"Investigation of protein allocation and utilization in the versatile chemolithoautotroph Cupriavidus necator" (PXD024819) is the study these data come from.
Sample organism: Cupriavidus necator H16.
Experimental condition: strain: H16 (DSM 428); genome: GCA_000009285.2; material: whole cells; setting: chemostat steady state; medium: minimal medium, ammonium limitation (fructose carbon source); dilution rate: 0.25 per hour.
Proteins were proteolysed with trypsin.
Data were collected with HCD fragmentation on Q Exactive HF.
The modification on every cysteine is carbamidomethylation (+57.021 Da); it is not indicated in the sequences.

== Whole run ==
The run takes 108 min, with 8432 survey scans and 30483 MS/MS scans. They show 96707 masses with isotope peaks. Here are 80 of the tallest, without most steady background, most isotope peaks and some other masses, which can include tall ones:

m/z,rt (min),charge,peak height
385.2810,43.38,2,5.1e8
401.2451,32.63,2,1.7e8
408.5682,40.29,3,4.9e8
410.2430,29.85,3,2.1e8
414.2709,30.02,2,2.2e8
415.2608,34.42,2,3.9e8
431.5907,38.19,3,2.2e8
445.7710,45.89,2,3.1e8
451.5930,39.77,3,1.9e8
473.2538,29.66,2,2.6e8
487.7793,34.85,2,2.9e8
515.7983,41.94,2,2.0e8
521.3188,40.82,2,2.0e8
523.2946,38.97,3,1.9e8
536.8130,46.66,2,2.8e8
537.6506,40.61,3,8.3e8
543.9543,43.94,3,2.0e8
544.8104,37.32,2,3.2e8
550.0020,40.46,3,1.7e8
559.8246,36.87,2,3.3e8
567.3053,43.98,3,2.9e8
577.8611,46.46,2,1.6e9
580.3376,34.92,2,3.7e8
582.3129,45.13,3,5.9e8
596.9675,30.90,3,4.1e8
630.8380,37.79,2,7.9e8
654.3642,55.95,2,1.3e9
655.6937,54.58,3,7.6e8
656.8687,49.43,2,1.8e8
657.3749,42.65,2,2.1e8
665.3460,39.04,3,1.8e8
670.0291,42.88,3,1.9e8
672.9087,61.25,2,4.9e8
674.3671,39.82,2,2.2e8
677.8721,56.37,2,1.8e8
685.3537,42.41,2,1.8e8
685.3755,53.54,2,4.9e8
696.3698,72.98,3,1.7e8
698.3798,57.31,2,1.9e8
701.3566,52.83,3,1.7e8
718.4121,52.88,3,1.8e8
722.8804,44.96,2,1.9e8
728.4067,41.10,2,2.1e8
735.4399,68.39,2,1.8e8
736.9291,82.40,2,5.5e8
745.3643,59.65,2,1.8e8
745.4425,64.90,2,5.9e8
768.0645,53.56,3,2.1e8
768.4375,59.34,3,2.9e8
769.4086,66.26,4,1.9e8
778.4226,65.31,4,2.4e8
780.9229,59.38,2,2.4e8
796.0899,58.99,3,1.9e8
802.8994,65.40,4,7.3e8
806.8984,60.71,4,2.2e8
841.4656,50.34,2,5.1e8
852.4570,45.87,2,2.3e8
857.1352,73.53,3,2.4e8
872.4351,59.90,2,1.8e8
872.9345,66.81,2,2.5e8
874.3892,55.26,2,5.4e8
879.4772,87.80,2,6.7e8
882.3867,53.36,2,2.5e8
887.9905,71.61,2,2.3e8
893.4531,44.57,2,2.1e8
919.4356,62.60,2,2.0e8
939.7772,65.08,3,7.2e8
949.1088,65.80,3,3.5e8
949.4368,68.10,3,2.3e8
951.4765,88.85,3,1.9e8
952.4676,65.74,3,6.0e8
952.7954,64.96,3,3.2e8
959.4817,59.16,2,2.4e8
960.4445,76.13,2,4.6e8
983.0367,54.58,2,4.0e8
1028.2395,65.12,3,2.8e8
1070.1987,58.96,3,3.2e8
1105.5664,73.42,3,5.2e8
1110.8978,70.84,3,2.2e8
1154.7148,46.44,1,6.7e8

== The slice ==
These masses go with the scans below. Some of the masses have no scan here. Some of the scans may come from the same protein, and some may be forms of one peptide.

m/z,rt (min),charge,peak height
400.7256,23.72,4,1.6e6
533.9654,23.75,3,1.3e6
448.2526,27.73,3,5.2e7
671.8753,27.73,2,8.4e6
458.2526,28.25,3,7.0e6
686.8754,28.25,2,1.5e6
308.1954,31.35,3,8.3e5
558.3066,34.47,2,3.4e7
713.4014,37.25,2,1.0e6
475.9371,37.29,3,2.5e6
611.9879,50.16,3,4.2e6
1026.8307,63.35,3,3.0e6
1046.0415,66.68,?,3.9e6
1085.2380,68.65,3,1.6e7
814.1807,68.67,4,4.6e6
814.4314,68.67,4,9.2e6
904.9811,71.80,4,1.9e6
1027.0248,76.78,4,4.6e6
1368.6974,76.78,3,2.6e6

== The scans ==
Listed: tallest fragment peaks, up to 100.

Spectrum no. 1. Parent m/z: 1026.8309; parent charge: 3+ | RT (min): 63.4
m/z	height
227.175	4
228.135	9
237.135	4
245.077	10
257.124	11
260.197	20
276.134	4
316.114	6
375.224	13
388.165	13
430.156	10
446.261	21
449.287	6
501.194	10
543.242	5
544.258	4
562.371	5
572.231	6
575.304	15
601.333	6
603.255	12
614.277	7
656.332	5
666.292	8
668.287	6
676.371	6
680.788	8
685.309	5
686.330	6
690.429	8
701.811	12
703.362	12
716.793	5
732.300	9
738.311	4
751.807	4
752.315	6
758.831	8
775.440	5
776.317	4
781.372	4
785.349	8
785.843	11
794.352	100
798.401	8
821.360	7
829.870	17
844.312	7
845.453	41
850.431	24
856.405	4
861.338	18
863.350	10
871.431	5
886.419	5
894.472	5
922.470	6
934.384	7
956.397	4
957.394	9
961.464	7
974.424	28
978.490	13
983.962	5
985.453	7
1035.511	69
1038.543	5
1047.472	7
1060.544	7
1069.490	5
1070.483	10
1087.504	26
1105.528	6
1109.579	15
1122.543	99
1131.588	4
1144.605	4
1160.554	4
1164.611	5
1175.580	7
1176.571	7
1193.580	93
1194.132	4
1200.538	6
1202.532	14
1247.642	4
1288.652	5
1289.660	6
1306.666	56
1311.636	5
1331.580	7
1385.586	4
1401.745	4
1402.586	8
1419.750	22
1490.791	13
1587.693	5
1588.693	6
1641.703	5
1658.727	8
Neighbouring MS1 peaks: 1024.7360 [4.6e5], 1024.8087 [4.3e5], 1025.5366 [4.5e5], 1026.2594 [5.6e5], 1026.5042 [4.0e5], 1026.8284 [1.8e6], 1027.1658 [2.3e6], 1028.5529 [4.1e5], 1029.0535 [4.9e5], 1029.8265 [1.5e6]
Proposed peptide: unidentified

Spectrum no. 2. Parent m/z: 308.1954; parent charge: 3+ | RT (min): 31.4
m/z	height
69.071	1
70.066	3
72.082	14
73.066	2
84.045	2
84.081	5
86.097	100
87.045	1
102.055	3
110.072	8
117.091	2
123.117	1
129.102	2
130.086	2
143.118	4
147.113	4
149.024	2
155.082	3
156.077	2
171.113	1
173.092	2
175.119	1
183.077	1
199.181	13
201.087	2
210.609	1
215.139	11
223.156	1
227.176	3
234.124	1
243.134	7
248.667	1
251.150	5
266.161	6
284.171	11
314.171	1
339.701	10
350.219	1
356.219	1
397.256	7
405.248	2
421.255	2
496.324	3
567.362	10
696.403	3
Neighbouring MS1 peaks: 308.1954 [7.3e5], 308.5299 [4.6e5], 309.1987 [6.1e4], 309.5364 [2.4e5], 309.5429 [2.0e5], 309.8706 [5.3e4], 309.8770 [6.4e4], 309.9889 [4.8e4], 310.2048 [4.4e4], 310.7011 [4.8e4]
Proposed peptide: LLEAVLHK, probability 0.99
Protein: Holliday junction branch migration complex subunit RuvB (ruvB, Q0KEC4)
Marked peaks: imm. L/I = 86.10, imm. V = 72.08, a2+ = 199.18, int LE-CO = 215.14, y2+ = 284.17, y6-H2O++ = 339.70, y5+ = 567.36, imm. H = 110.07, y3+ = 397.26, int LE = 243.13, y2-H2O+ = 266.16, int LH = 251.15, imm. K-NH3 = 84.08, y1+ = 147.11, int AV-CO = 143.12, imm. E = 102.06, y6+ = 696.40, y4+ = 496.32, b2+ = 227.18, y1-NH3+ = 130.09, y7++ = 405.25, int EA-CO = 173.09, int AVLH = 421.26, y1-H2O+ = 129.10, imm. E-H2O = 84.05, int EA = 201.09, int VLH = 350.22, int AV = 171.11, int LEA = 314.17, b3+ = 356.22, int EA-H2O = 183.08, y4++ = 248.67, int LH-CO = 223.16

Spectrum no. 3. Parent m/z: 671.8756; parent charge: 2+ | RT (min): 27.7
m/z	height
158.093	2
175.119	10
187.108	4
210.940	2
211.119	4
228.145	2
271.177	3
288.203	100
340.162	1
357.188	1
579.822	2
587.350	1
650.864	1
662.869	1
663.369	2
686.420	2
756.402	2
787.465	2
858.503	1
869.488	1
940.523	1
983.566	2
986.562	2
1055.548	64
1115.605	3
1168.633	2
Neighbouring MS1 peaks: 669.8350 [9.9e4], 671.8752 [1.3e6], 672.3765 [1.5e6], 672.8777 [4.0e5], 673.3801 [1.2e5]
Proposed peptide: AREQATVIADIR, probability 0.99
Protein: H-NS histone family protein (H16_B0227, Q0K4P6)
Marked peaks: y2+ = 288.20, b10+ = 1055.55, y1+ = 175.12, b2-NH3+ = 211.12, y2-NH3+ = 271.18, y10+ = 1115.61, b7+ = 756.40, y7+ = 787.47, y1-NH3+ = 158.09, p-H2O++ isotope = 663.37, b2+ = 228.15, b11+ = 1168.63, y6+ = 686.42, y9+ = 986.56, y8+ = 858.50, b8+ = 869.49, p-H2O++ = 662.87, y5+ = 587.35, b3+ = 357.19, b3-NH3+ = 340.16, b9+ = 940.52

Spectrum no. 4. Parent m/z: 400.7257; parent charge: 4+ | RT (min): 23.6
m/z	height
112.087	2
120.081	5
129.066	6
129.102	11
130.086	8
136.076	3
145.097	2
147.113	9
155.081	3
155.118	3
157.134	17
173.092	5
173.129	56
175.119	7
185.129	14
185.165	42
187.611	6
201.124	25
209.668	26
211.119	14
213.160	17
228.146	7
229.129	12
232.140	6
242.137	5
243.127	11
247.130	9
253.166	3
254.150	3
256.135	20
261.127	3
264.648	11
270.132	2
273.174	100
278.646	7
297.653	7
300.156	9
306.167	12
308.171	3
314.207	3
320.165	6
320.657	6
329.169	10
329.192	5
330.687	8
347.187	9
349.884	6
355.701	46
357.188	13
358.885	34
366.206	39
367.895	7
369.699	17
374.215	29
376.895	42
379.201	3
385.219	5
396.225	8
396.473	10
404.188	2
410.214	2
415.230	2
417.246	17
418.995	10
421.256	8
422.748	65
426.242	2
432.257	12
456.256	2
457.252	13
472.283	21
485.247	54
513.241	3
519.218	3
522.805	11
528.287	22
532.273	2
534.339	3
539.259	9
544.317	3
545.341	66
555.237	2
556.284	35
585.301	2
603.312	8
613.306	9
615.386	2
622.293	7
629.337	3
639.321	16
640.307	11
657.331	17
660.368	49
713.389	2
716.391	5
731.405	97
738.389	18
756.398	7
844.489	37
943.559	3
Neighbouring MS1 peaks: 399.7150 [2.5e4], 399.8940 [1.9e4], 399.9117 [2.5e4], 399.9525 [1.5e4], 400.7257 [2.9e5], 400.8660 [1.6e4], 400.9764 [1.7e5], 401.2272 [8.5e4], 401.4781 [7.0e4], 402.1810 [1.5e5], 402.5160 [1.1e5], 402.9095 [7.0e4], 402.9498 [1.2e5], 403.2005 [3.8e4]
Against scan 3, this peptide measures about 257.14 Da heavier. The peaks in common include that scan's b2+, b3+ and b7+. Moved by the same mass: that scan's y1+ to 432.26 (y3+ here), y2+ to 545.34 (y4+ here), y5+ to 844.49 (y7+ here), y6+ to 943.56 (y8+ here).
Proposed peptide: AREQATVIADIREK, probability 0.99
Protein: H-NS histone family protein (H16_B0227, Q0K4P6)
Marked peaks: y4++ = 273.17, y6+ = 731.41, y4+ = 545.34, y7++ = 422.75, int TV-CO = 173.13, b4+ = 485.25, y5+ = 660.37, int VI-CO = 185.17, y6++ = 366.21, y7+ = 844.49, b5+ = 556.28, int TV = 201.12, a5+ = 528.29, y8++ = 472.28, b7-H2O+ = 738.39, int IA-CO = 157.13, b7-H2O++ = 369.70, b6+ = 657.33, int VI = 213.16, b6-H2O+ = 639.32, b2-NH3+ = 211.12, int IA = 185.13, b3+ = 357.19, a4+ = 457.25, y3+ = 432.26, y9++ = 522.81, b6-NH3+ = 640.31, b4++ = 243.13, y1-H2O+ = 129.10, b6++ = 329.17, p-NH3++++ = 396.47, y1+ = 147.11, int IAD = 300.16, b5-NH3+ = 539.26, y5++ = 330.69, p-H2O++++ = 396.23, y1-NH3+ = 130.09, b5++ = 278.65, b2+ = 228.15, b7+ = 756.40, b6-H2O++ = 320.17, b6-NH3++ = 320.66, int DIR = 385.22, int AT = 173.09, a3+ = 329.19, a6+ = 629.34, y8+ = 943.56, int TVI = 314.21, int AT-H2O = 155.08, b5-NH3++ = 270.13, int ADIR = 456.26, b8-H2O++ = 426.24, int AT-CO = 145.10, y6-H2O+ = 713.39, y3-NH3+ = 415.23, imm. R-NH3 = 112.09

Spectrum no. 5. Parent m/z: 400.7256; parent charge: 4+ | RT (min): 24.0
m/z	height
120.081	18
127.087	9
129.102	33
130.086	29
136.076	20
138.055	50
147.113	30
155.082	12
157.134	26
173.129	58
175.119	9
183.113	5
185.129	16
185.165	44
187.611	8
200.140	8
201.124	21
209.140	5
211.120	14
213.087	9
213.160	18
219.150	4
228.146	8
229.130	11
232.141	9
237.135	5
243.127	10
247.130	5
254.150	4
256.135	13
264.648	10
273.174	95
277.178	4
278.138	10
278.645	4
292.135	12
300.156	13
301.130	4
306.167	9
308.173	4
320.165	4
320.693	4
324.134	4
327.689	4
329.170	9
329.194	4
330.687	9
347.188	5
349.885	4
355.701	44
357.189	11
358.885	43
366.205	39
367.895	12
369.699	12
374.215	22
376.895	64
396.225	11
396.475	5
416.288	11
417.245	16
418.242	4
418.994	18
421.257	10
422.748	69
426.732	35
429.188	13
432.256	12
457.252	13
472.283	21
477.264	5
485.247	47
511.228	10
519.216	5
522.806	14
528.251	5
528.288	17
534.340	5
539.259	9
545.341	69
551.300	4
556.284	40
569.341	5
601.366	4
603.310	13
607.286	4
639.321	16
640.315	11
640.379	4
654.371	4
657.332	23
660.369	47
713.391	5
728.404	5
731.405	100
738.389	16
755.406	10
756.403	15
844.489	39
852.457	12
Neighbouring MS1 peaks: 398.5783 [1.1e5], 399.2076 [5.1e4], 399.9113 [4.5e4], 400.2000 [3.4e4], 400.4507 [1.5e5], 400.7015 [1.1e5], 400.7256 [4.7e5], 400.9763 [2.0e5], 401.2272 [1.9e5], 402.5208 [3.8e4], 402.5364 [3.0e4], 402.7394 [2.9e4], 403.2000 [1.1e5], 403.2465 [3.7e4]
The same precursor as scan 4 and at about the same time. Shared peaks include scan 4's y5+, y5++, y6+, y6++, y7+, y7++, y8++ and y9++.
Proposed peptide: AREQATVIADIREK, probability 0.99
Protein: H-NS histone family protein (H16_B0227, Q0K4P6)
Marked peaks: y6+ = 731.41, y4++ = 273.17, y7++ = 422.75, y4+ = 545.34, int TV-CO = 173.13, y5+ = 660.37, b4+ = 485.25, int VI-CO = 185.17, b5+ = 556.28, y6++ = 366.21, y7+ = 844.49, b8-NH3++ = 426.73, y1-H2O+ = 129.10, y1+ = 147.11, y1-NH3+ = 130.09, int IA-CO = 157.13, b6+ = 657.33, y8++ = 472.28, int TV = 201.12, int VI = 213.16, a5+ = 528.29, b6-H2O+ = 639.32, b7-H2O+ = 738.39, int IA = 185.13, b7+ = 756.40, y9++ = 522.81, b2-NH3+ = 211.12, int IAD = 300.16, a4+ = 457.25, b8-NH3+ = 852.46, b7-H2O++ = 369.70, y3+ = 432.26, b3+ = 357.19, p-H2O++++ = 396.23, b4++ = 243.13, b6++ = 329.17, b5-NH3+ = 539.26, y5++ = 330.69, b2+ = 228.15, y6-H2O+ = 713.39, p-H2O++++ isotope = 396.48, a7+ = 728.40, int TV-H2O = 183.11, b6-H2O++ = 320.17, a3+ = 329.19, b5++ = 278.65

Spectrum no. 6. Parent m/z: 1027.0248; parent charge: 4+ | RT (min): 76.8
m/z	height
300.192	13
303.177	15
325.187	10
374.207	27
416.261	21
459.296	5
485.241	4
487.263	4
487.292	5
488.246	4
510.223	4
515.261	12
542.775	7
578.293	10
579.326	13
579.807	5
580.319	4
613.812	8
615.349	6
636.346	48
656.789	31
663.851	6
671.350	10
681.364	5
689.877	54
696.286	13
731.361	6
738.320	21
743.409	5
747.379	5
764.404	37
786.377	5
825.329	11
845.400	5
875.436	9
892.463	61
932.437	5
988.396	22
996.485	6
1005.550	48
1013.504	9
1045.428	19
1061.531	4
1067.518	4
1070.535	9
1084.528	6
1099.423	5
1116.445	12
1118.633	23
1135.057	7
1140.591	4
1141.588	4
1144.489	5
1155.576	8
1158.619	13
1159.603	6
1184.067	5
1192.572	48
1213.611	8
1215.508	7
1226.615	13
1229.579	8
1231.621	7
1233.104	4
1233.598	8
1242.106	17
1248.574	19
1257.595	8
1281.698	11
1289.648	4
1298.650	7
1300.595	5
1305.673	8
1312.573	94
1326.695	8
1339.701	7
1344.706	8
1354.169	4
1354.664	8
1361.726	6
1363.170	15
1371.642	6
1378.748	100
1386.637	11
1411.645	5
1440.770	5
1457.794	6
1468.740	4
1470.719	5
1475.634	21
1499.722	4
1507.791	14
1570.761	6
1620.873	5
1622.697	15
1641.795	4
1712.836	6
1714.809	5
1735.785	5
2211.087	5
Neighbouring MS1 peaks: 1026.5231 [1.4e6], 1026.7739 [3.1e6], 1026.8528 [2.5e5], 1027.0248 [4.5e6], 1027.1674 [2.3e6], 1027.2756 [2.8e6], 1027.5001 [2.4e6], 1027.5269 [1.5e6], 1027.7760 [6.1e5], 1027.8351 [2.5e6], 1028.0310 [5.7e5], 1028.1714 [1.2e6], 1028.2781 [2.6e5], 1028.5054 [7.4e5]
Proposed peptide: FGGGPVGVDNLAAAIGEERDTIEDVLEPYLIQQGYLQR with an M+2 precursor, probability 0.99
Protein: Holliday junction branch migration complex subunit RuvB (ruvB, Q0KEC4)
Marked peaks: y11+ = 1378.75, y7+ = 892.46, y11++ = 689.88, y5+ = 636.35, y8+ = 1005.55, b24++ = 1192.57, y6+ = 764.40, int PYL = 374.21, y9+ = 1118.63, y3+ = 416.26, b25++ = 1242.11, y2+ = 303.18, b27++ = 1363.17, y12+ = 1507.79, y4+ = 579.33, b14+ = 1226.62, b6+ = 515.26, y10+ = 1281.70, b8+ = 671.35, y7-NH3+ = 875.44, b22++ = 1070.54, b11+ = 1013.50, b25-NH3++ = 1233.60, b27-NH3++ = 1354.66, b13+ = 1155.58, b15+ = 1339.70, b26++ = 1298.65, b23++ = 1135.06, int PYLIQ = 615.35, y11-NH3+ = 1361.73, b11-NH3+ = 996.49, b9+ = 786.38, int PYLI = 487.29, int PYLIQQ = 743.41, y11-NH3++ = 681.36, y13+ = 1620.87, y6-NH3+ = 747.38, b24-NH3++ = 1184.07, b25-H2O++ = 1233.10, b22-H2O++ = 1061.53, a6+ = 487.26, b12-NH3+ = 1067.52

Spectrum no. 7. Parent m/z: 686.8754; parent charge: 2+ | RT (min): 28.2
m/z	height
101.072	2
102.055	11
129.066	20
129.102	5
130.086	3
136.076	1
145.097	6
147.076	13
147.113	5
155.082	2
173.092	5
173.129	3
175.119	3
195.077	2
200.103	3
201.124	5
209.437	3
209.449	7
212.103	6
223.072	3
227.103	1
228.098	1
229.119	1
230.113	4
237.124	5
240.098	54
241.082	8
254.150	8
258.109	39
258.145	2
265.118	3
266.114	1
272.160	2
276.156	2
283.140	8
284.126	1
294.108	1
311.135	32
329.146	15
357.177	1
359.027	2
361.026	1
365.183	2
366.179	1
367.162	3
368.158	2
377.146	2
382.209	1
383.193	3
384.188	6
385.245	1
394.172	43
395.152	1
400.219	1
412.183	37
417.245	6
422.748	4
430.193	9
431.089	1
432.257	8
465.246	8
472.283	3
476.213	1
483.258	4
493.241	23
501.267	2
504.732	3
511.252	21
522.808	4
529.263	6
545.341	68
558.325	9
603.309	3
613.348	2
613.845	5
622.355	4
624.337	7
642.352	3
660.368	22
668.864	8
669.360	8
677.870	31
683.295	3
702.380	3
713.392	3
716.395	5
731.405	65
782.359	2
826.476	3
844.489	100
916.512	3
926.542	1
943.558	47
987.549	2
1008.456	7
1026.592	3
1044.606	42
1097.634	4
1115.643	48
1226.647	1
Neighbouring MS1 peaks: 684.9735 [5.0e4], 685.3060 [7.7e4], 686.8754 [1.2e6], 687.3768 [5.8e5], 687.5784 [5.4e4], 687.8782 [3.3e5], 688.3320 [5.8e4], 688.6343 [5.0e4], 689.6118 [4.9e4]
Relative to scan 5, this peptide measures about 227.14 Da lighter. Shared peaks include scan 5's y3+, y4+, y5+, y6+, y7+, y7++, y8++ and y9++. Shifted by that mass: that scan's b4+ to 258.11 (b2+ here), b5+ to 329.15 (b3+ here), b6+ to 430.19 (b4+ here), b7+ to 529.26 (b5+ here).
Proposed peptide: EQATVIADIREK, probability 0.99
Protein: H-NS histone family protein (H16_B0227, Q0K4P6)
Marked peaks: y7+ = 844.49, y4+ = 545.34, y6+ = 731.41, b2-H2O+ = 240.10, y10+ = 1115.64, y8+ = 943.56, y9+ = 1044.61, b2+ = 258.11, b4-H2O+ = 412.18, b3-H2O+ = 311.14, p-H2O++ = 677.87, y5+ = 660.37, b5-H2O+ = 511.25, b3+ = 329.15, a1+ = 102.06, y10++ = 558.33, b4+ = 430.19, b2-NH3+ = 241.08, int ATV-H2O = 254.15, y3+ = 432.26, b6-H2O+ = 624.34, b5+ = 529.26, int AT-CO = 145.10, int TV = 201.12, int AT = 173.09, y1+ = 147.11, y11-NH3++ = 613.85, y1-H2O+ = 129.10, y9++ = 522.81, y11++ = 622.36, y7++ = 422.75, y10-H2O+ = 1097.63, a2+ = 230.11, int TV-CO = 173.13, y1-NH3+ = 130.09, b6+ = 642.35, y7-H2O+ = 826.48, y8++ = 472.28, y9-H2O+ = 1026.59, int QA = 200.10, y11-H2O++ = 613.35, y2+ = 276.16, int AT-H2O = 155.08, a5+ = 501.27, imm. Q = 101.07, y2-H2O+ = 258.15, int ATV = 272.16, b11+ = 1226.65, int QATV = 400.22, int ATVI = 385.25, int DI = 229.12

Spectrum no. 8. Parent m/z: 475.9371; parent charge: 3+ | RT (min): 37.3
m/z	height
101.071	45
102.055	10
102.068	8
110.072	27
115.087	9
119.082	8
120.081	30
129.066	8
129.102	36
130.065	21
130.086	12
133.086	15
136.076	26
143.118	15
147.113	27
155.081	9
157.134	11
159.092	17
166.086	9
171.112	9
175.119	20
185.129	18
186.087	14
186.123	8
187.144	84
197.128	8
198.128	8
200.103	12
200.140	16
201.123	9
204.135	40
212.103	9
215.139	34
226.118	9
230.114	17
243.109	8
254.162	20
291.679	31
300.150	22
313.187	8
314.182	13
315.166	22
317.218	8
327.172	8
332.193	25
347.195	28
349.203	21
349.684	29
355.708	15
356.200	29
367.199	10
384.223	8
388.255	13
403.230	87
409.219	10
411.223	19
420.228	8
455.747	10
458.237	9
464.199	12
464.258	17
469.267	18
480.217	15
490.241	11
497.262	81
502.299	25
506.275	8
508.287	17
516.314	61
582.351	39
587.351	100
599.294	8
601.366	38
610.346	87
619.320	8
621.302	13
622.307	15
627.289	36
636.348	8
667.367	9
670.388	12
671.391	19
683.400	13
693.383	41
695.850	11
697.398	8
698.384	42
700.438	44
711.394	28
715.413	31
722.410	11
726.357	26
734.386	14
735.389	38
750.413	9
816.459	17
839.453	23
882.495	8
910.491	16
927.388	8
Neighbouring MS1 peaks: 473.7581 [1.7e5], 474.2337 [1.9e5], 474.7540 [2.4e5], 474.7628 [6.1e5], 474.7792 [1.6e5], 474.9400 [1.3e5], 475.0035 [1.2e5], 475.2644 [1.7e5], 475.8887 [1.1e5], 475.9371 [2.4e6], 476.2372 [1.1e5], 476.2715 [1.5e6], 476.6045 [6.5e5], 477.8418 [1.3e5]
Proposed peptide: RPGWLTQALAQGK, probability 0.99
Protein: H-NS histone family protein (H16_B0227, Q0K4P6)
Marked peaks: y6+ = 587.35, b5+ = 610.35, y4+ = 403.23, int LT-CO = 187.14, b4+ = 497.26, y5+ = 516.31, imm. Q = 101.07, y7-NH3+ = 698.38, b6-H2O+ = 693.38, y2+ = 204.14, a5+ = 582.35, y1-H2O+ = 129.10, int LT = 215.14, y7+ = 715.41, b6++ = 356.20, b6-H2O++ = 347.20, b6+ = 711.39, y1+ = 147.11, y3+ = 332.19, b7+ = 839.45, y3-NH3+ = 315.17, b2+ = 254.16, b7-H2O++ = 411.22, int AL = 185.13, a4+ = 469.27, int TQ = 230.11, y8+ = 816.46, imm. W = 159.09, b8+ = 910.49, int QG = 186.09, y3-H2O+ = 314.18, a6+ = 683.40, y1-NH3+ = 130.09, int QA = 200.10, int AL-CO = 157.13, b8++ = 455.75, int TQ-H2O = 212.10, int GWLT = 458.24, int PG = 155.08, y2-H2O+ = 186.12, int QAL = 313.19, b7++ = 420.23, a8+ = 882.50, int LT-H2O = 197.13, int QALA = 384.22
Further peaks fit a co-eluting peptide: IDHNFVVVNAGLK, charge 3, m/z 475.93; its peaks: y3+ = 317.22, y4+ = 388.26, b4+ = 480.22, y5+ = 502.30, y6+ = 601.37, b5+ = 627.29, y7+ = 700.44, b6+ = 726.36

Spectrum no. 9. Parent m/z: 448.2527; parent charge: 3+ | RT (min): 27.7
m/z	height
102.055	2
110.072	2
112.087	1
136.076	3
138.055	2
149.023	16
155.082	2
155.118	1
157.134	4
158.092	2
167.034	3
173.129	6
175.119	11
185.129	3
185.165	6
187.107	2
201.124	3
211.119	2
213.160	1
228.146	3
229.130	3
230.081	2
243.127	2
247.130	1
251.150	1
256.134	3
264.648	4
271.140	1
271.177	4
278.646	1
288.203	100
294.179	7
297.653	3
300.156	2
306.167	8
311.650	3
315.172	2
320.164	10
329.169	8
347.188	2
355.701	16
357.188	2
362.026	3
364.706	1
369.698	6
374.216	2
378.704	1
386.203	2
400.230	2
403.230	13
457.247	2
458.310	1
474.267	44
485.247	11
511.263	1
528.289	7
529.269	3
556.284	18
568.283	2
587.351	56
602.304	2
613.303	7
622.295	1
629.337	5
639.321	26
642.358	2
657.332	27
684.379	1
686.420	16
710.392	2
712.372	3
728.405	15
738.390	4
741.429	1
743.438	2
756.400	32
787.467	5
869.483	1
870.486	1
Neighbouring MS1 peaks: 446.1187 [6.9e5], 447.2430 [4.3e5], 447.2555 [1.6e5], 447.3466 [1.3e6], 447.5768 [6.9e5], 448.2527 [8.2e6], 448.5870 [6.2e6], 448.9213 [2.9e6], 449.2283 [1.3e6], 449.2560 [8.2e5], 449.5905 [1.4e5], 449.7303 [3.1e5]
Same neutral mass as scan 3, at another charge and at about the same time. Recurring here: that scan's b3+, b7+, b8+, y1+, y2+, y5+, y6+ and y7+.
Proposed peptide: AREQATVIADIR, probability 0.99
Protein: H-NS histone family protein (H16_B0227, Q0K4P6)
Marked peaks: y2+ = 288.20, y5+ = 587.35, y4+ = 474.27, b7+ = 756.40, b6+ = 657.33, b6-H2O+ = 639.32, b5+ = 556.28, y6+ = 686.42, a7+ = 728.41, y3+ = 403.23, b4+ = 485.25, y1+ = 175.12, b6-H2O++ = 320.16, b6++ = 329.17, a5+ = 528.29, y5++ = 294.18, int VI-CO = 185.17, b7-H2O++ = 369.70, int TV-CO = 173.13, a6+ = 629.34, y7+ = 787.47, b7-H2O+ = 738.39, y2-NH3+ = 271.18, int IA-CO = 157.13, int TV = 201.12, int IA = 185.13, b2+ = 228.15, int IAD = 300.16, y1-NH3+ = 158.09, b4++ = 243.13, imm. E = 102.06, b2-NH3+ = 211.12, y3-NH3+ = 386.20, b3+ = 357.19, int VI = 213.16, b5++ = 278.65, b7++ = 378.70, b8+ = 869.48, imm. R-NH3 = 112.09

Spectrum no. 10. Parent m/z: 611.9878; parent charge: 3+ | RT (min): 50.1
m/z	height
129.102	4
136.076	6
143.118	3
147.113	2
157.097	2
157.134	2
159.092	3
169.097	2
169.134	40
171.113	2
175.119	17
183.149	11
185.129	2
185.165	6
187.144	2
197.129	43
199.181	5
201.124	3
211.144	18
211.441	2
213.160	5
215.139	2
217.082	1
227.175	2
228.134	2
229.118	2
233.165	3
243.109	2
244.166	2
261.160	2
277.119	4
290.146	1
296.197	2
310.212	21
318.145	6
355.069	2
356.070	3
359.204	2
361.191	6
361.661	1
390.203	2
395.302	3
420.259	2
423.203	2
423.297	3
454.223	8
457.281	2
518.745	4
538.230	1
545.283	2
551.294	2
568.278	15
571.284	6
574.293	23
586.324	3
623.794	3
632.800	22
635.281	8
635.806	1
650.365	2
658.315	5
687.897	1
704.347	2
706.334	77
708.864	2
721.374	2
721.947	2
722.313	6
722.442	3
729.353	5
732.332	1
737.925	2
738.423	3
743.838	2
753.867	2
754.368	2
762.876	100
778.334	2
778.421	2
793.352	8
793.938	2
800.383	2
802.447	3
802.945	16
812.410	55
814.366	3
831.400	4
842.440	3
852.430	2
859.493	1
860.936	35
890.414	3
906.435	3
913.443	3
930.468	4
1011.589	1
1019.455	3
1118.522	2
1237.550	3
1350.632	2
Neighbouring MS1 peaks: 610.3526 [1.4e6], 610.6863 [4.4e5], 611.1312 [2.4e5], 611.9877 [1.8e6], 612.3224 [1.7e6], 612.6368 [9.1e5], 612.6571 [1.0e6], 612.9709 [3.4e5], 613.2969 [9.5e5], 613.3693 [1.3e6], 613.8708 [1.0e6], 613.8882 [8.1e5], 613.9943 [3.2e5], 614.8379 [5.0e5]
Proposed peptide: IPVIFEVEGEAGFRDR, probability 0.99
Protein: Shikimate kinase (aroL, Q0K668)
Marked peaks: y13++ = 762.88, y12++ = 706.33, y14++ = 812.41, int PV = 197.13, int PV-CO = 169.13, y15++ = 860.94, y15+++ = 574.29, y11++ = 632.80, b3+ = 310.21, b2+ = 211.14, y1+ = 175.12, y10++ = 568.28, a2+ = 183.15, y8++ = 454.22, y6++ = 361.19, int VI-CO = 185.17, int VI = 213.16, y9++ = 518.75, int FE = 277.12, y8-NH3+ = 890.41, y11-H2O++ = 623.79, y9-NH3+ = 1019.46, int EV-CO = 201.12, a4+ = 395.30, int PVIFE = 586.32, int IF-CO = 233.17, b4+ = 423.30, int PVIF = 457.28, y6+ = 721.37, y15-NH3++ = 852.43, int IF = 261.16, int EV = 229.12, y13-NH3++ = 754.37, int IFE = 390.20, y6-NH3+ = 704.35, y13-H2O++ = 753.87, y10-NH3+ = 1118.52, y2+ = 290.15

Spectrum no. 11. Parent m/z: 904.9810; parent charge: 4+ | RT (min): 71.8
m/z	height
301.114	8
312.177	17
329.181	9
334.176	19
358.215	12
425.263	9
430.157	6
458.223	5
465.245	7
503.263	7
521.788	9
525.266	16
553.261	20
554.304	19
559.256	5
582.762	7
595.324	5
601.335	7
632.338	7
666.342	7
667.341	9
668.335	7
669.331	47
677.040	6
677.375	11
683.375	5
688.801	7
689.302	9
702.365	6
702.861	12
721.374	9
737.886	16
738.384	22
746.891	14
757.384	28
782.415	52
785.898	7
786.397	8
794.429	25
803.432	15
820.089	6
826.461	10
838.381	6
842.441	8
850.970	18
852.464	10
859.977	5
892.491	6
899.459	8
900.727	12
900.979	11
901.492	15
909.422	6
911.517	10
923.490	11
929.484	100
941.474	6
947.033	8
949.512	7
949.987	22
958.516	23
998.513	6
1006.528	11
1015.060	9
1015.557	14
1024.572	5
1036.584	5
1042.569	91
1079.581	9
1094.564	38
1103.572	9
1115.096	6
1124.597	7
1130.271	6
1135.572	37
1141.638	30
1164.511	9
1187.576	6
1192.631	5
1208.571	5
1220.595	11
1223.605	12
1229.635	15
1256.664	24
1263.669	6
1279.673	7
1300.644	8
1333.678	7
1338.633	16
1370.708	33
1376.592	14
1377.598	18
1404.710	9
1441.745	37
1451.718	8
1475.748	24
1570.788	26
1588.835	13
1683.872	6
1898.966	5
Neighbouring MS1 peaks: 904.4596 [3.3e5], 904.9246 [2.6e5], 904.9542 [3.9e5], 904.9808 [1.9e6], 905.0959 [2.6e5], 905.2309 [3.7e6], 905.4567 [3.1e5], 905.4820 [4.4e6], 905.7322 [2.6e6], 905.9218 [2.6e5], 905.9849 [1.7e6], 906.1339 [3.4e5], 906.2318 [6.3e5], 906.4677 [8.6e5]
Proposed peptide: QTSGPVLERPGDLAALLTNLEANDVLFIDEIHR, probability 0.99
Protein: Holliday junction branch migration complex subunit RuvB (ruvB, Q0KEC4)
Marked peaks: y7+ = 929.48, y8+ = 1042.57, y6+ = 782.42, y5+ = 669.33, y12+ = 1441.75, y11+ = 1370.71, y9+ = 1141.64, y13+ = 1570.79, b16-H2O++ = 794.43, b15-NH3+ = 1475.75, y10+ = 1256.66, b19-H2O++ = 958.52, y16++ = 949.99, b15-NH3++ = 738.38, b6-NH3+ = 553.26, y4+ = 554.30, b17-H2O++ = 850.97, y2+ = 312.18, int PGDLAA = 525.27, b15-H2O++ = 737.89, b18-H2O++ = 901.49, b24-H2O++ = 1229.64, b16++ = 803.43, b15++ = 746.89, b20-NH3++ = 1015.56, b16-NH3+ = 1588.84, b14-NH3++ = 702.86, p-NH3++++ = 900.73, b12-NH3+ = 1220.60, y17++ = 1006.53, p-NH3++++ isotope = 900.98, b21-H2O++ = 1079.58, y3+ = 425.26, b13-NH3++ = 667.34, y12++ = 721.37, b20-H2O++ = 1015.06, y8++ = 521.79, b14-NH3+ = 1404.71, int LTN = 329.18, y13++ isotope = 786.40, y14++ = 842.44, y15++ = 899.46, int AND = 301.11, y13++ = 785.90, b7-NH3+ = 666.34, b13-NH3+ = 1333.68, y7++ = 465.25, b14-H2O++ = 702.37, y16-NH3++ = 941.47, int EAND = 430.16, y14+ = 1683.87, b22-H2O++ = 1115.10, y16+ = 1898.97, b7+ = 683.38, b17++ = 859.98, int TNLE = 458.22

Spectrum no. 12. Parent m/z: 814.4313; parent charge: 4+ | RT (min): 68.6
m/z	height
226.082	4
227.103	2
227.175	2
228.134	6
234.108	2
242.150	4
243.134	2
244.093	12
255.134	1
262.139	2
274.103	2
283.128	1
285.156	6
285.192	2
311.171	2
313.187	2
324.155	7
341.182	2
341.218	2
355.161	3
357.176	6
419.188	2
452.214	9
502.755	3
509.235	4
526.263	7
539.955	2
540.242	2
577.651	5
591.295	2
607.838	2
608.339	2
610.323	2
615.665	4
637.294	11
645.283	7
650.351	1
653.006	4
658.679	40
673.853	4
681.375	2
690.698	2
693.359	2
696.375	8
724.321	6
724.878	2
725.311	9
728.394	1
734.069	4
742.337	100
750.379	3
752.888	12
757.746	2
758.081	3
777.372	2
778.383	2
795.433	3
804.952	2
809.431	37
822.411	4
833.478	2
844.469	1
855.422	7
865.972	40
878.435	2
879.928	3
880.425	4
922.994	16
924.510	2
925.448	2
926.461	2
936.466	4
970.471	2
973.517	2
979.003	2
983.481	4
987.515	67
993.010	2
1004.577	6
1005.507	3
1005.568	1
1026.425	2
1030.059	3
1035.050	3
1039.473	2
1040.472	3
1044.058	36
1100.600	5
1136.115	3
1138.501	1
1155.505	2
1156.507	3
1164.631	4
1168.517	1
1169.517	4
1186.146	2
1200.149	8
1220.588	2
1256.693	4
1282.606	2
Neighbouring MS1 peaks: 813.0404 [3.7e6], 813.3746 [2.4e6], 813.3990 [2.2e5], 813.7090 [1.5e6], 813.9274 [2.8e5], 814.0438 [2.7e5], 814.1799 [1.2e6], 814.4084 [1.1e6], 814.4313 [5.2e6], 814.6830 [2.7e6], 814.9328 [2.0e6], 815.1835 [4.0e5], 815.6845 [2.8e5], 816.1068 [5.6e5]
Proposed peptide: RLQALAVDHPGGMTGLLNELLAGALPPEQGQS with an M+1 precursor, probability 0.99
Protein: Uncharacterized protein (H16_A2511, Q0K8S2)
Marked peaks: y7+ = 742.34, b19++ = 987.52, b17++ = 865.97, b19+++ = 658.68, b16++ = 809.43, b20++ = 1044.06, b18++ = 922.99, int NE = 244.09, b15++ = 752.89, int PPEQGQ = 637.29, int PPEQ = 452.21, y7-NH3+ = 725.31, b24++ = 1200.15, b20+++ = 696.38, int PPE = 324.16, y8+ = 855.42, y6+ = 645.28, int LNE = 357.18, int LN = 228.13, y7-H2O+ = 724.32, b17+++ = 577.65, b21++ = 1100.60, b23++ = 1164.63, int PPEQG = 509.24, b25++ = 1256.69, int NE-H2O = 226.08, int LQ = 242.15, b21+++ = 734.07, b18+++ = 615.67, y10+ = 983.48, b13++ = 673.85, b20-H2O++ = 1035.05, int PEQ = 355.16, b22+++ isotope = 758.08, b22++ = 1136.12, b19-NH3++ = 979.00, b12++ = 608.34, y4+ = 419.19, y9+ = 926.46, b16+++ = 539.96, int LL = 227.18, int LQA = 313.19, int EL = 243.13, int PE = 227.10, b22+++ = 757.75, y3-NH3+ = 274.10, int LLN = 341.22, y2+ = 234.11, int PEQGQ = 540.24

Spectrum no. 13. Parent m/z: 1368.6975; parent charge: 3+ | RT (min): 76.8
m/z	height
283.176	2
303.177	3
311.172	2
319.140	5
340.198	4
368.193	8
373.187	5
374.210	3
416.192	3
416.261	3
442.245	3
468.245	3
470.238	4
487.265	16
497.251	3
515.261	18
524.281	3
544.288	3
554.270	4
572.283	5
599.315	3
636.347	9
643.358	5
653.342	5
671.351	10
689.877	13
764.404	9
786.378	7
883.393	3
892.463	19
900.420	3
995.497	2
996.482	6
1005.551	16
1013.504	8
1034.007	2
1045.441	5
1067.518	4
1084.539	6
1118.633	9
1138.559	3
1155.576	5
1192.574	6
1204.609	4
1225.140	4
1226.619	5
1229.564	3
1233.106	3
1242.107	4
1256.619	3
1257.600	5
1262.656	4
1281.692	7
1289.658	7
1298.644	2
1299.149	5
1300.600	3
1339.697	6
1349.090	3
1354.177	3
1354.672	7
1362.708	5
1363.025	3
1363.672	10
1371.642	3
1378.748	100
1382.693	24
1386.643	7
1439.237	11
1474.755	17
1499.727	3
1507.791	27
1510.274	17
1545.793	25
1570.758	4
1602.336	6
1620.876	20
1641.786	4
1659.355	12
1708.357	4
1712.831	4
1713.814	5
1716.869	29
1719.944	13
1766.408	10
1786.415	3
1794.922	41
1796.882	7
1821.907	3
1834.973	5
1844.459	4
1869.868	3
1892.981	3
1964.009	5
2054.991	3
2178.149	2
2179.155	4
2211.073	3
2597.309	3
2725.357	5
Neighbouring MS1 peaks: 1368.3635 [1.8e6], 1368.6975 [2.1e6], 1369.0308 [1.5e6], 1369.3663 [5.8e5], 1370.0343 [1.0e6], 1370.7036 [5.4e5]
Proposed peptide: FGGGPVGVDNLAAAIGEERDTIEDVLEPYLIQQGYLQR with an M+1 precursor, probability 0.99
Protein: Holliday junction branch migration complex subunit RuvB (ruvB, Q0KEC4)
Marked peaks: y11+ = 1378.75, y32++ = 1794.92, y30++ = 1716.87, y12+ = 1507.79, y27++ = 1545.79, y23++ = 1382.69, y13+ = 1620.88, y7+ = 892.46, b6+ = 515.26, y25++ = 1474.76, y26++ = 1510.27, y8+ = 1005.55, a6+ = 487.27, y14+ = 1719.94, y11++ = 689.88, y29++ = 1659.36, y24++ = 1439.24, b8+ = 671.35, y31++ = 1766.41, y9+ = 1118.63, y6+ = 764.40, y5+ = 636.35, b11+ = 1013.50, y10+ = 1281.69, y22++ isotope = 1354.67, b9+ = 786.38, y21++ = 1289.66, b24++ = 1192.57, y28++ = 1602.34, b11-NH3+ = 996.48, b12+ = 1084.54, b15+ = 1339.70, b7+ = 572.28, b14+ = 1226.62, b4+ = 319.14, a8+ = 643.36, b27+ = 2725.36, b26++ isotope = 1299.15, b13+ = 1155.58, b8-H2O+ = 653.34, y15+ = 1834.97, y16+ = 1964.01, b7-H2O+ = 554.27, b25++ = 1242.11, y30-NH3++ = 1708.36, b12-NH3+ = 1067.52, y18+ isotope = 2179.16, y33++ = 1844.46, y20++ = 1225.14, y3+ = 416.26, b13-NH3+ = 1138.56, b10+ = 900.42, y22++ = 1354.18, b6-H2O+ = 497.25, y32-NH3++ = 1786.42, a7+ = 544.29, int PYL = 374.21, b25-H2O++ = 1233.11, b10-NH3+ = 883.39, y2+ = 303.18, int PVGVD = 468.25, b5+ = 416.19, y34++ = 1892.98, b11-H2O+ = 995.50, int GGPV = 311.17, y18+ = 2178.15, b26++ = 1298.64

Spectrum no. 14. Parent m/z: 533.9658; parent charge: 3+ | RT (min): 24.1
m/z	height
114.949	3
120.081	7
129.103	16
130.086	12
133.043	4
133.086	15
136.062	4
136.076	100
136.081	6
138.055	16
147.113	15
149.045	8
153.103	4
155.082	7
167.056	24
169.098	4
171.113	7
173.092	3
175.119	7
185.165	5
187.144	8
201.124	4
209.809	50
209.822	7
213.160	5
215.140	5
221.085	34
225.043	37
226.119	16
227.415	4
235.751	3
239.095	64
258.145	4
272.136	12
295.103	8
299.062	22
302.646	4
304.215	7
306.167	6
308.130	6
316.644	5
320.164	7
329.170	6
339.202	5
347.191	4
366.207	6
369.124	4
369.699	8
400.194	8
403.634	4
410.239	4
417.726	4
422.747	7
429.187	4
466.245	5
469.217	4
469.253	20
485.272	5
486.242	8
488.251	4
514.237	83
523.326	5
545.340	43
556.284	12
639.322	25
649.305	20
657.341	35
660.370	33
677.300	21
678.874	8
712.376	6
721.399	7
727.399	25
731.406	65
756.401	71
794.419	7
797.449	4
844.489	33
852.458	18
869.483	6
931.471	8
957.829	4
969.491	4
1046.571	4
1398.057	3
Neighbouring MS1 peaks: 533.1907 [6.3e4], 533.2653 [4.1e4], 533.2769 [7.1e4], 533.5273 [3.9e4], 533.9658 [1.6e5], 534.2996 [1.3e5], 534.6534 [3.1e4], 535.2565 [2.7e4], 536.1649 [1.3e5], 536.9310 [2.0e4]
Same neutral mass as scan 4, in a different charge state. Recurring here: that scan's b7+, y1+, y4+, y5+, y6+, y6++, y7+ and y7++.
Proposed peptide: AREQATVIADIREK, probability 0.99
Protein: H-NS histone family protein (H16_B0227, Q0K4P6)
Marked peaks: b7+ = 756.40, y6+ = 731.41, y4+ = 545.34, y5+ = 660.37, y7+ = 844.49, b6-H2O+ = 639.32, b13++ = 727.40, b8-NH3+ = 852.46, y1-H2O+ = 129.10, y1+ = 147.11, b5+ = 556.28, y1-NH3+ = 130.09, b7-H2O++ = 369.70, y7++ = 422.75, b6-H2O++ = 320.16, b6++ = 329.17, b8+ = 869.48, y6++ = 366.21, y2-H2O+ = 258.15
Further peaks fit a co-eluting peptide: RDQNYPGAIAIHHPNVAEK, charge 4, m/z 533.28; its peaks: b2+ = 272.14, y3+ = 347.19, b3+ = 400.19, b4+ = 514.24, b5+ = 677.30, y7+ = 794.42, y8+ = 931.47

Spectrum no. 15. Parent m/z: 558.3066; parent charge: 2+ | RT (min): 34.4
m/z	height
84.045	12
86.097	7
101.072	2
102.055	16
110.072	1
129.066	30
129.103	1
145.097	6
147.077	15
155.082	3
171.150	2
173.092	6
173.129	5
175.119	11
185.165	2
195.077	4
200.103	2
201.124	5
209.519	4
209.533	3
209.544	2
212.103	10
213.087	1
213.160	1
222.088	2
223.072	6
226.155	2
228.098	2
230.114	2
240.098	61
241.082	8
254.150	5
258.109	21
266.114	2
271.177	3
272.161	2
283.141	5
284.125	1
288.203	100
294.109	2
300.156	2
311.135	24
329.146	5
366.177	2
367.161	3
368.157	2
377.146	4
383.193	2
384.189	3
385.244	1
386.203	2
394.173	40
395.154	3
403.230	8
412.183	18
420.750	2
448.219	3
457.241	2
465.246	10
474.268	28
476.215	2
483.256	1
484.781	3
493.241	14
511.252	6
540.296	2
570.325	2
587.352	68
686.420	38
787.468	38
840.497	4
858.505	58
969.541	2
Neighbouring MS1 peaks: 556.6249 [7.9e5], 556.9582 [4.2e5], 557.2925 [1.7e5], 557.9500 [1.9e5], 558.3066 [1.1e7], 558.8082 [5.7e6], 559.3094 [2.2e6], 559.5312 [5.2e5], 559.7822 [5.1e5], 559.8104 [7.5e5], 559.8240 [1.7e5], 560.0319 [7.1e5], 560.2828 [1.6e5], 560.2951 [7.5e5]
Relative to scan 9, this peptide measures about 227.14 Da lighter. The peaks in common include scan 9's y1+, y2+, y3+, y4+, y5+, y6+ and y7+. Shifted by that mass: that scan's b4+ to 258.11 (b2+ here), b5+ to 329.15 (b3+ here).
Proposed peptide: EQATVIADIR, probability 0.99
Protein: H-NS histone family protein (H16_B0227, Q0K4P6)
Marked peaks: y2+ = 288.20, y5+ = 587.35, b2-H2O+ = 240.10, y8+ = 858.51, y6+ = 686.42, y7+ = 787.47, y4+ = 474.27, b3-H2O+ = 311.14, b2+ = 258.11, b4-H2O+ = 412.18, a1+ = 102.06, imm. E-H2O = 84.05, y1+ = 175.12, b2-NH3+ = 241.08, y3+ = 403.23, imm. L/I = 86.10, int AT-CO = 145.10, int AT = 173.09, b5-H2O+ = 511.25, int TV-CO = 173.13, int TV = 201.12, b3+ = 329.15, int ATV-H2O = 254.15, y8-H2O+ = 840.50, int AT-H2O = 155.08, y2-NH3+ = 271.18, y9-H2O++ = 484.78, int IAD = 300.16, y9-NH3+ = 969.54, int QA = 200.10, a2+ = 230.11, int ATV = 272.16, int VI-CO = 185.17, y8-H2O++ = 420.75, imm. Q = 101.07, y3-NH3+ = 386.20, y4-NH3+ = 457.24, y5-NH3+ = 570.33, int ATVI = 385.24, int VI = 213.16

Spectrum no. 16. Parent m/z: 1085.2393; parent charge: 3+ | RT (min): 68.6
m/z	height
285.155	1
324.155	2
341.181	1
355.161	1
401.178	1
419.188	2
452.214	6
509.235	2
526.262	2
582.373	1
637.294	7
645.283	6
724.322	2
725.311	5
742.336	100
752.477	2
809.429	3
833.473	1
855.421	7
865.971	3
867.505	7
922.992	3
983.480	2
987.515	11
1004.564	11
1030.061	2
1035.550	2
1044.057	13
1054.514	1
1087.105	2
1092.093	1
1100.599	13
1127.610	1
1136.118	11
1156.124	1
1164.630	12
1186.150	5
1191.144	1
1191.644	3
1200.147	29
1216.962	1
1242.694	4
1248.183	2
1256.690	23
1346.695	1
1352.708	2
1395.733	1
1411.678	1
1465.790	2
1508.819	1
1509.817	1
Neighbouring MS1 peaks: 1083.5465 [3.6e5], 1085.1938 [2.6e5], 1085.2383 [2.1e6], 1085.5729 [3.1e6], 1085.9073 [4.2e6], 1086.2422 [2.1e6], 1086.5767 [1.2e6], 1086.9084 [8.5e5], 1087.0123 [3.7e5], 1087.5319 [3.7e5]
Proposed peptide: RLQALAVDHPGGMTGLLNELLAGALPPEQGQS, probability 0.99
Protein: Uncharacterized protein (H16_A2511, Q0K8S2)
Marked peaks: y7+ = 742.34, b24++ = 1200.15, b25++ = 1256.69, b21++ = 1100.60, b20++ = 1044.06, b23++ = 1164.63, b9+ = 1004.56, b22++ = 1136.12, b19++ = 987.52, int PPEQGQ = 637.29, y8+ = 855.42, b8+ = 867.51, int PPEQ = 452.21, y6+ = 645.28, y7-NH3+ = 725.31, b17++ = 865.97, b18++ = 922.99, b24-NH3++ = 1191.64, b16++ = 809.43, y7-H2O+ = 724.32, int PPE = 324.16, b25-NH3++ = 1248.18, b7+ = 752.48, int PPEQG = 509.24, b20-NH3++ = 1035.55, y10+ = 983.48, y4+ = 419.19, y11+ = 1054.51, b13+ = 1346.70, b21-NH3++ = 1092.09, b24-H2O++ = 1191.14, b23-NH3++ = 1156.12, b22-NH3++ = 1127.61, y4-H2O+ = 401.18, int PEQ = 355.16, b5+ = 582.37

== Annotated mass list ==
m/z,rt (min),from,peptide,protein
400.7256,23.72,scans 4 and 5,AREQATVIADIREK,H-NS histone family protein (Q0K4P6)
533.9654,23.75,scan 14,AREQATVIADIREK,H-NS histone family protein (Q0K4P6)
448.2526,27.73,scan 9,AREQATVIADIR,H-NS histone family protein (Q0K4P6)
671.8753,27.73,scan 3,AREQATVIADIR,H-NS histone family protein (Q0K4P6)
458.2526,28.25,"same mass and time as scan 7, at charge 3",EQATVIADIREK,H-NS histone family protein (Q0K4P6)
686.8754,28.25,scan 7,EQATVIADIREK,H-NS histone family protein (Q0K4P6)
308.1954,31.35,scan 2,LLEAVLHK,ruvB
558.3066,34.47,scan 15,EQATVIADIR,H-NS histone family protein (Q0K4P6)
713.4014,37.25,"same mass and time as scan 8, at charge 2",RPGWLTQALAQGK,H-NS histone family protein (Q0K4P6)
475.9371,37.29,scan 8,RPGWLTQALAQGK,H-NS histone family protein (Q0K4P6)
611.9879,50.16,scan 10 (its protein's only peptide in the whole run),IPVIFEVEGEAGFRDR,aroL (rests on one peptide)
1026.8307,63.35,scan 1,unknown,-
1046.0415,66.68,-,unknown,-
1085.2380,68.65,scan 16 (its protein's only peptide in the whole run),RLQALAVDHPGGMTGLLNELLAGALPPEQGQS,Uncharacterized protein (Q0K8S2) (rests on one peptide)
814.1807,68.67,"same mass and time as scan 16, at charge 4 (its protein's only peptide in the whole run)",RLQALAVDHPGGMTGLLNELLAGALPPEQGQS,Uncharacterized protein (Q0K8S2) (rests on one peptide)
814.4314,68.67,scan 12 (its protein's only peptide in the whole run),RLQALAVDHPGGMTGLLNELLAGALPPEQGQS with an M+1 precursor,Uncharacterized protein (Q0K8S2) (rests on one peptide)
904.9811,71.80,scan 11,QTSGPVLERPGDLAALLTNLEANDVLFIDEIHR,ruvB
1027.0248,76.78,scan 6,FGGGPVGVDNLAAAIGEERDTIEDVLEPYLIQQGYLQR with an M+2 precursor,ruvB
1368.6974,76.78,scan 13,FGGGPVGVDNLAAAIGEERDTIEDVLEPYLIQQGYLQR with an M+1 precursor,ruvB

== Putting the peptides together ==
- Scans 2, 6, 11 and 13: 3 peptides of Holliday junction branch migration complex subunit RuvB (ruvB, Q0KEC4). These scans cover residues 92-124 and 275-320 of its 352 residues.
- Scans 3, 4, 5, 7, 8, 9, 14 and 15: 5 peptides of H-NS histone family protein (H16_B0227, Q0K4P6). These scans cover residues 23-36 and 82-94 of its 102 residues.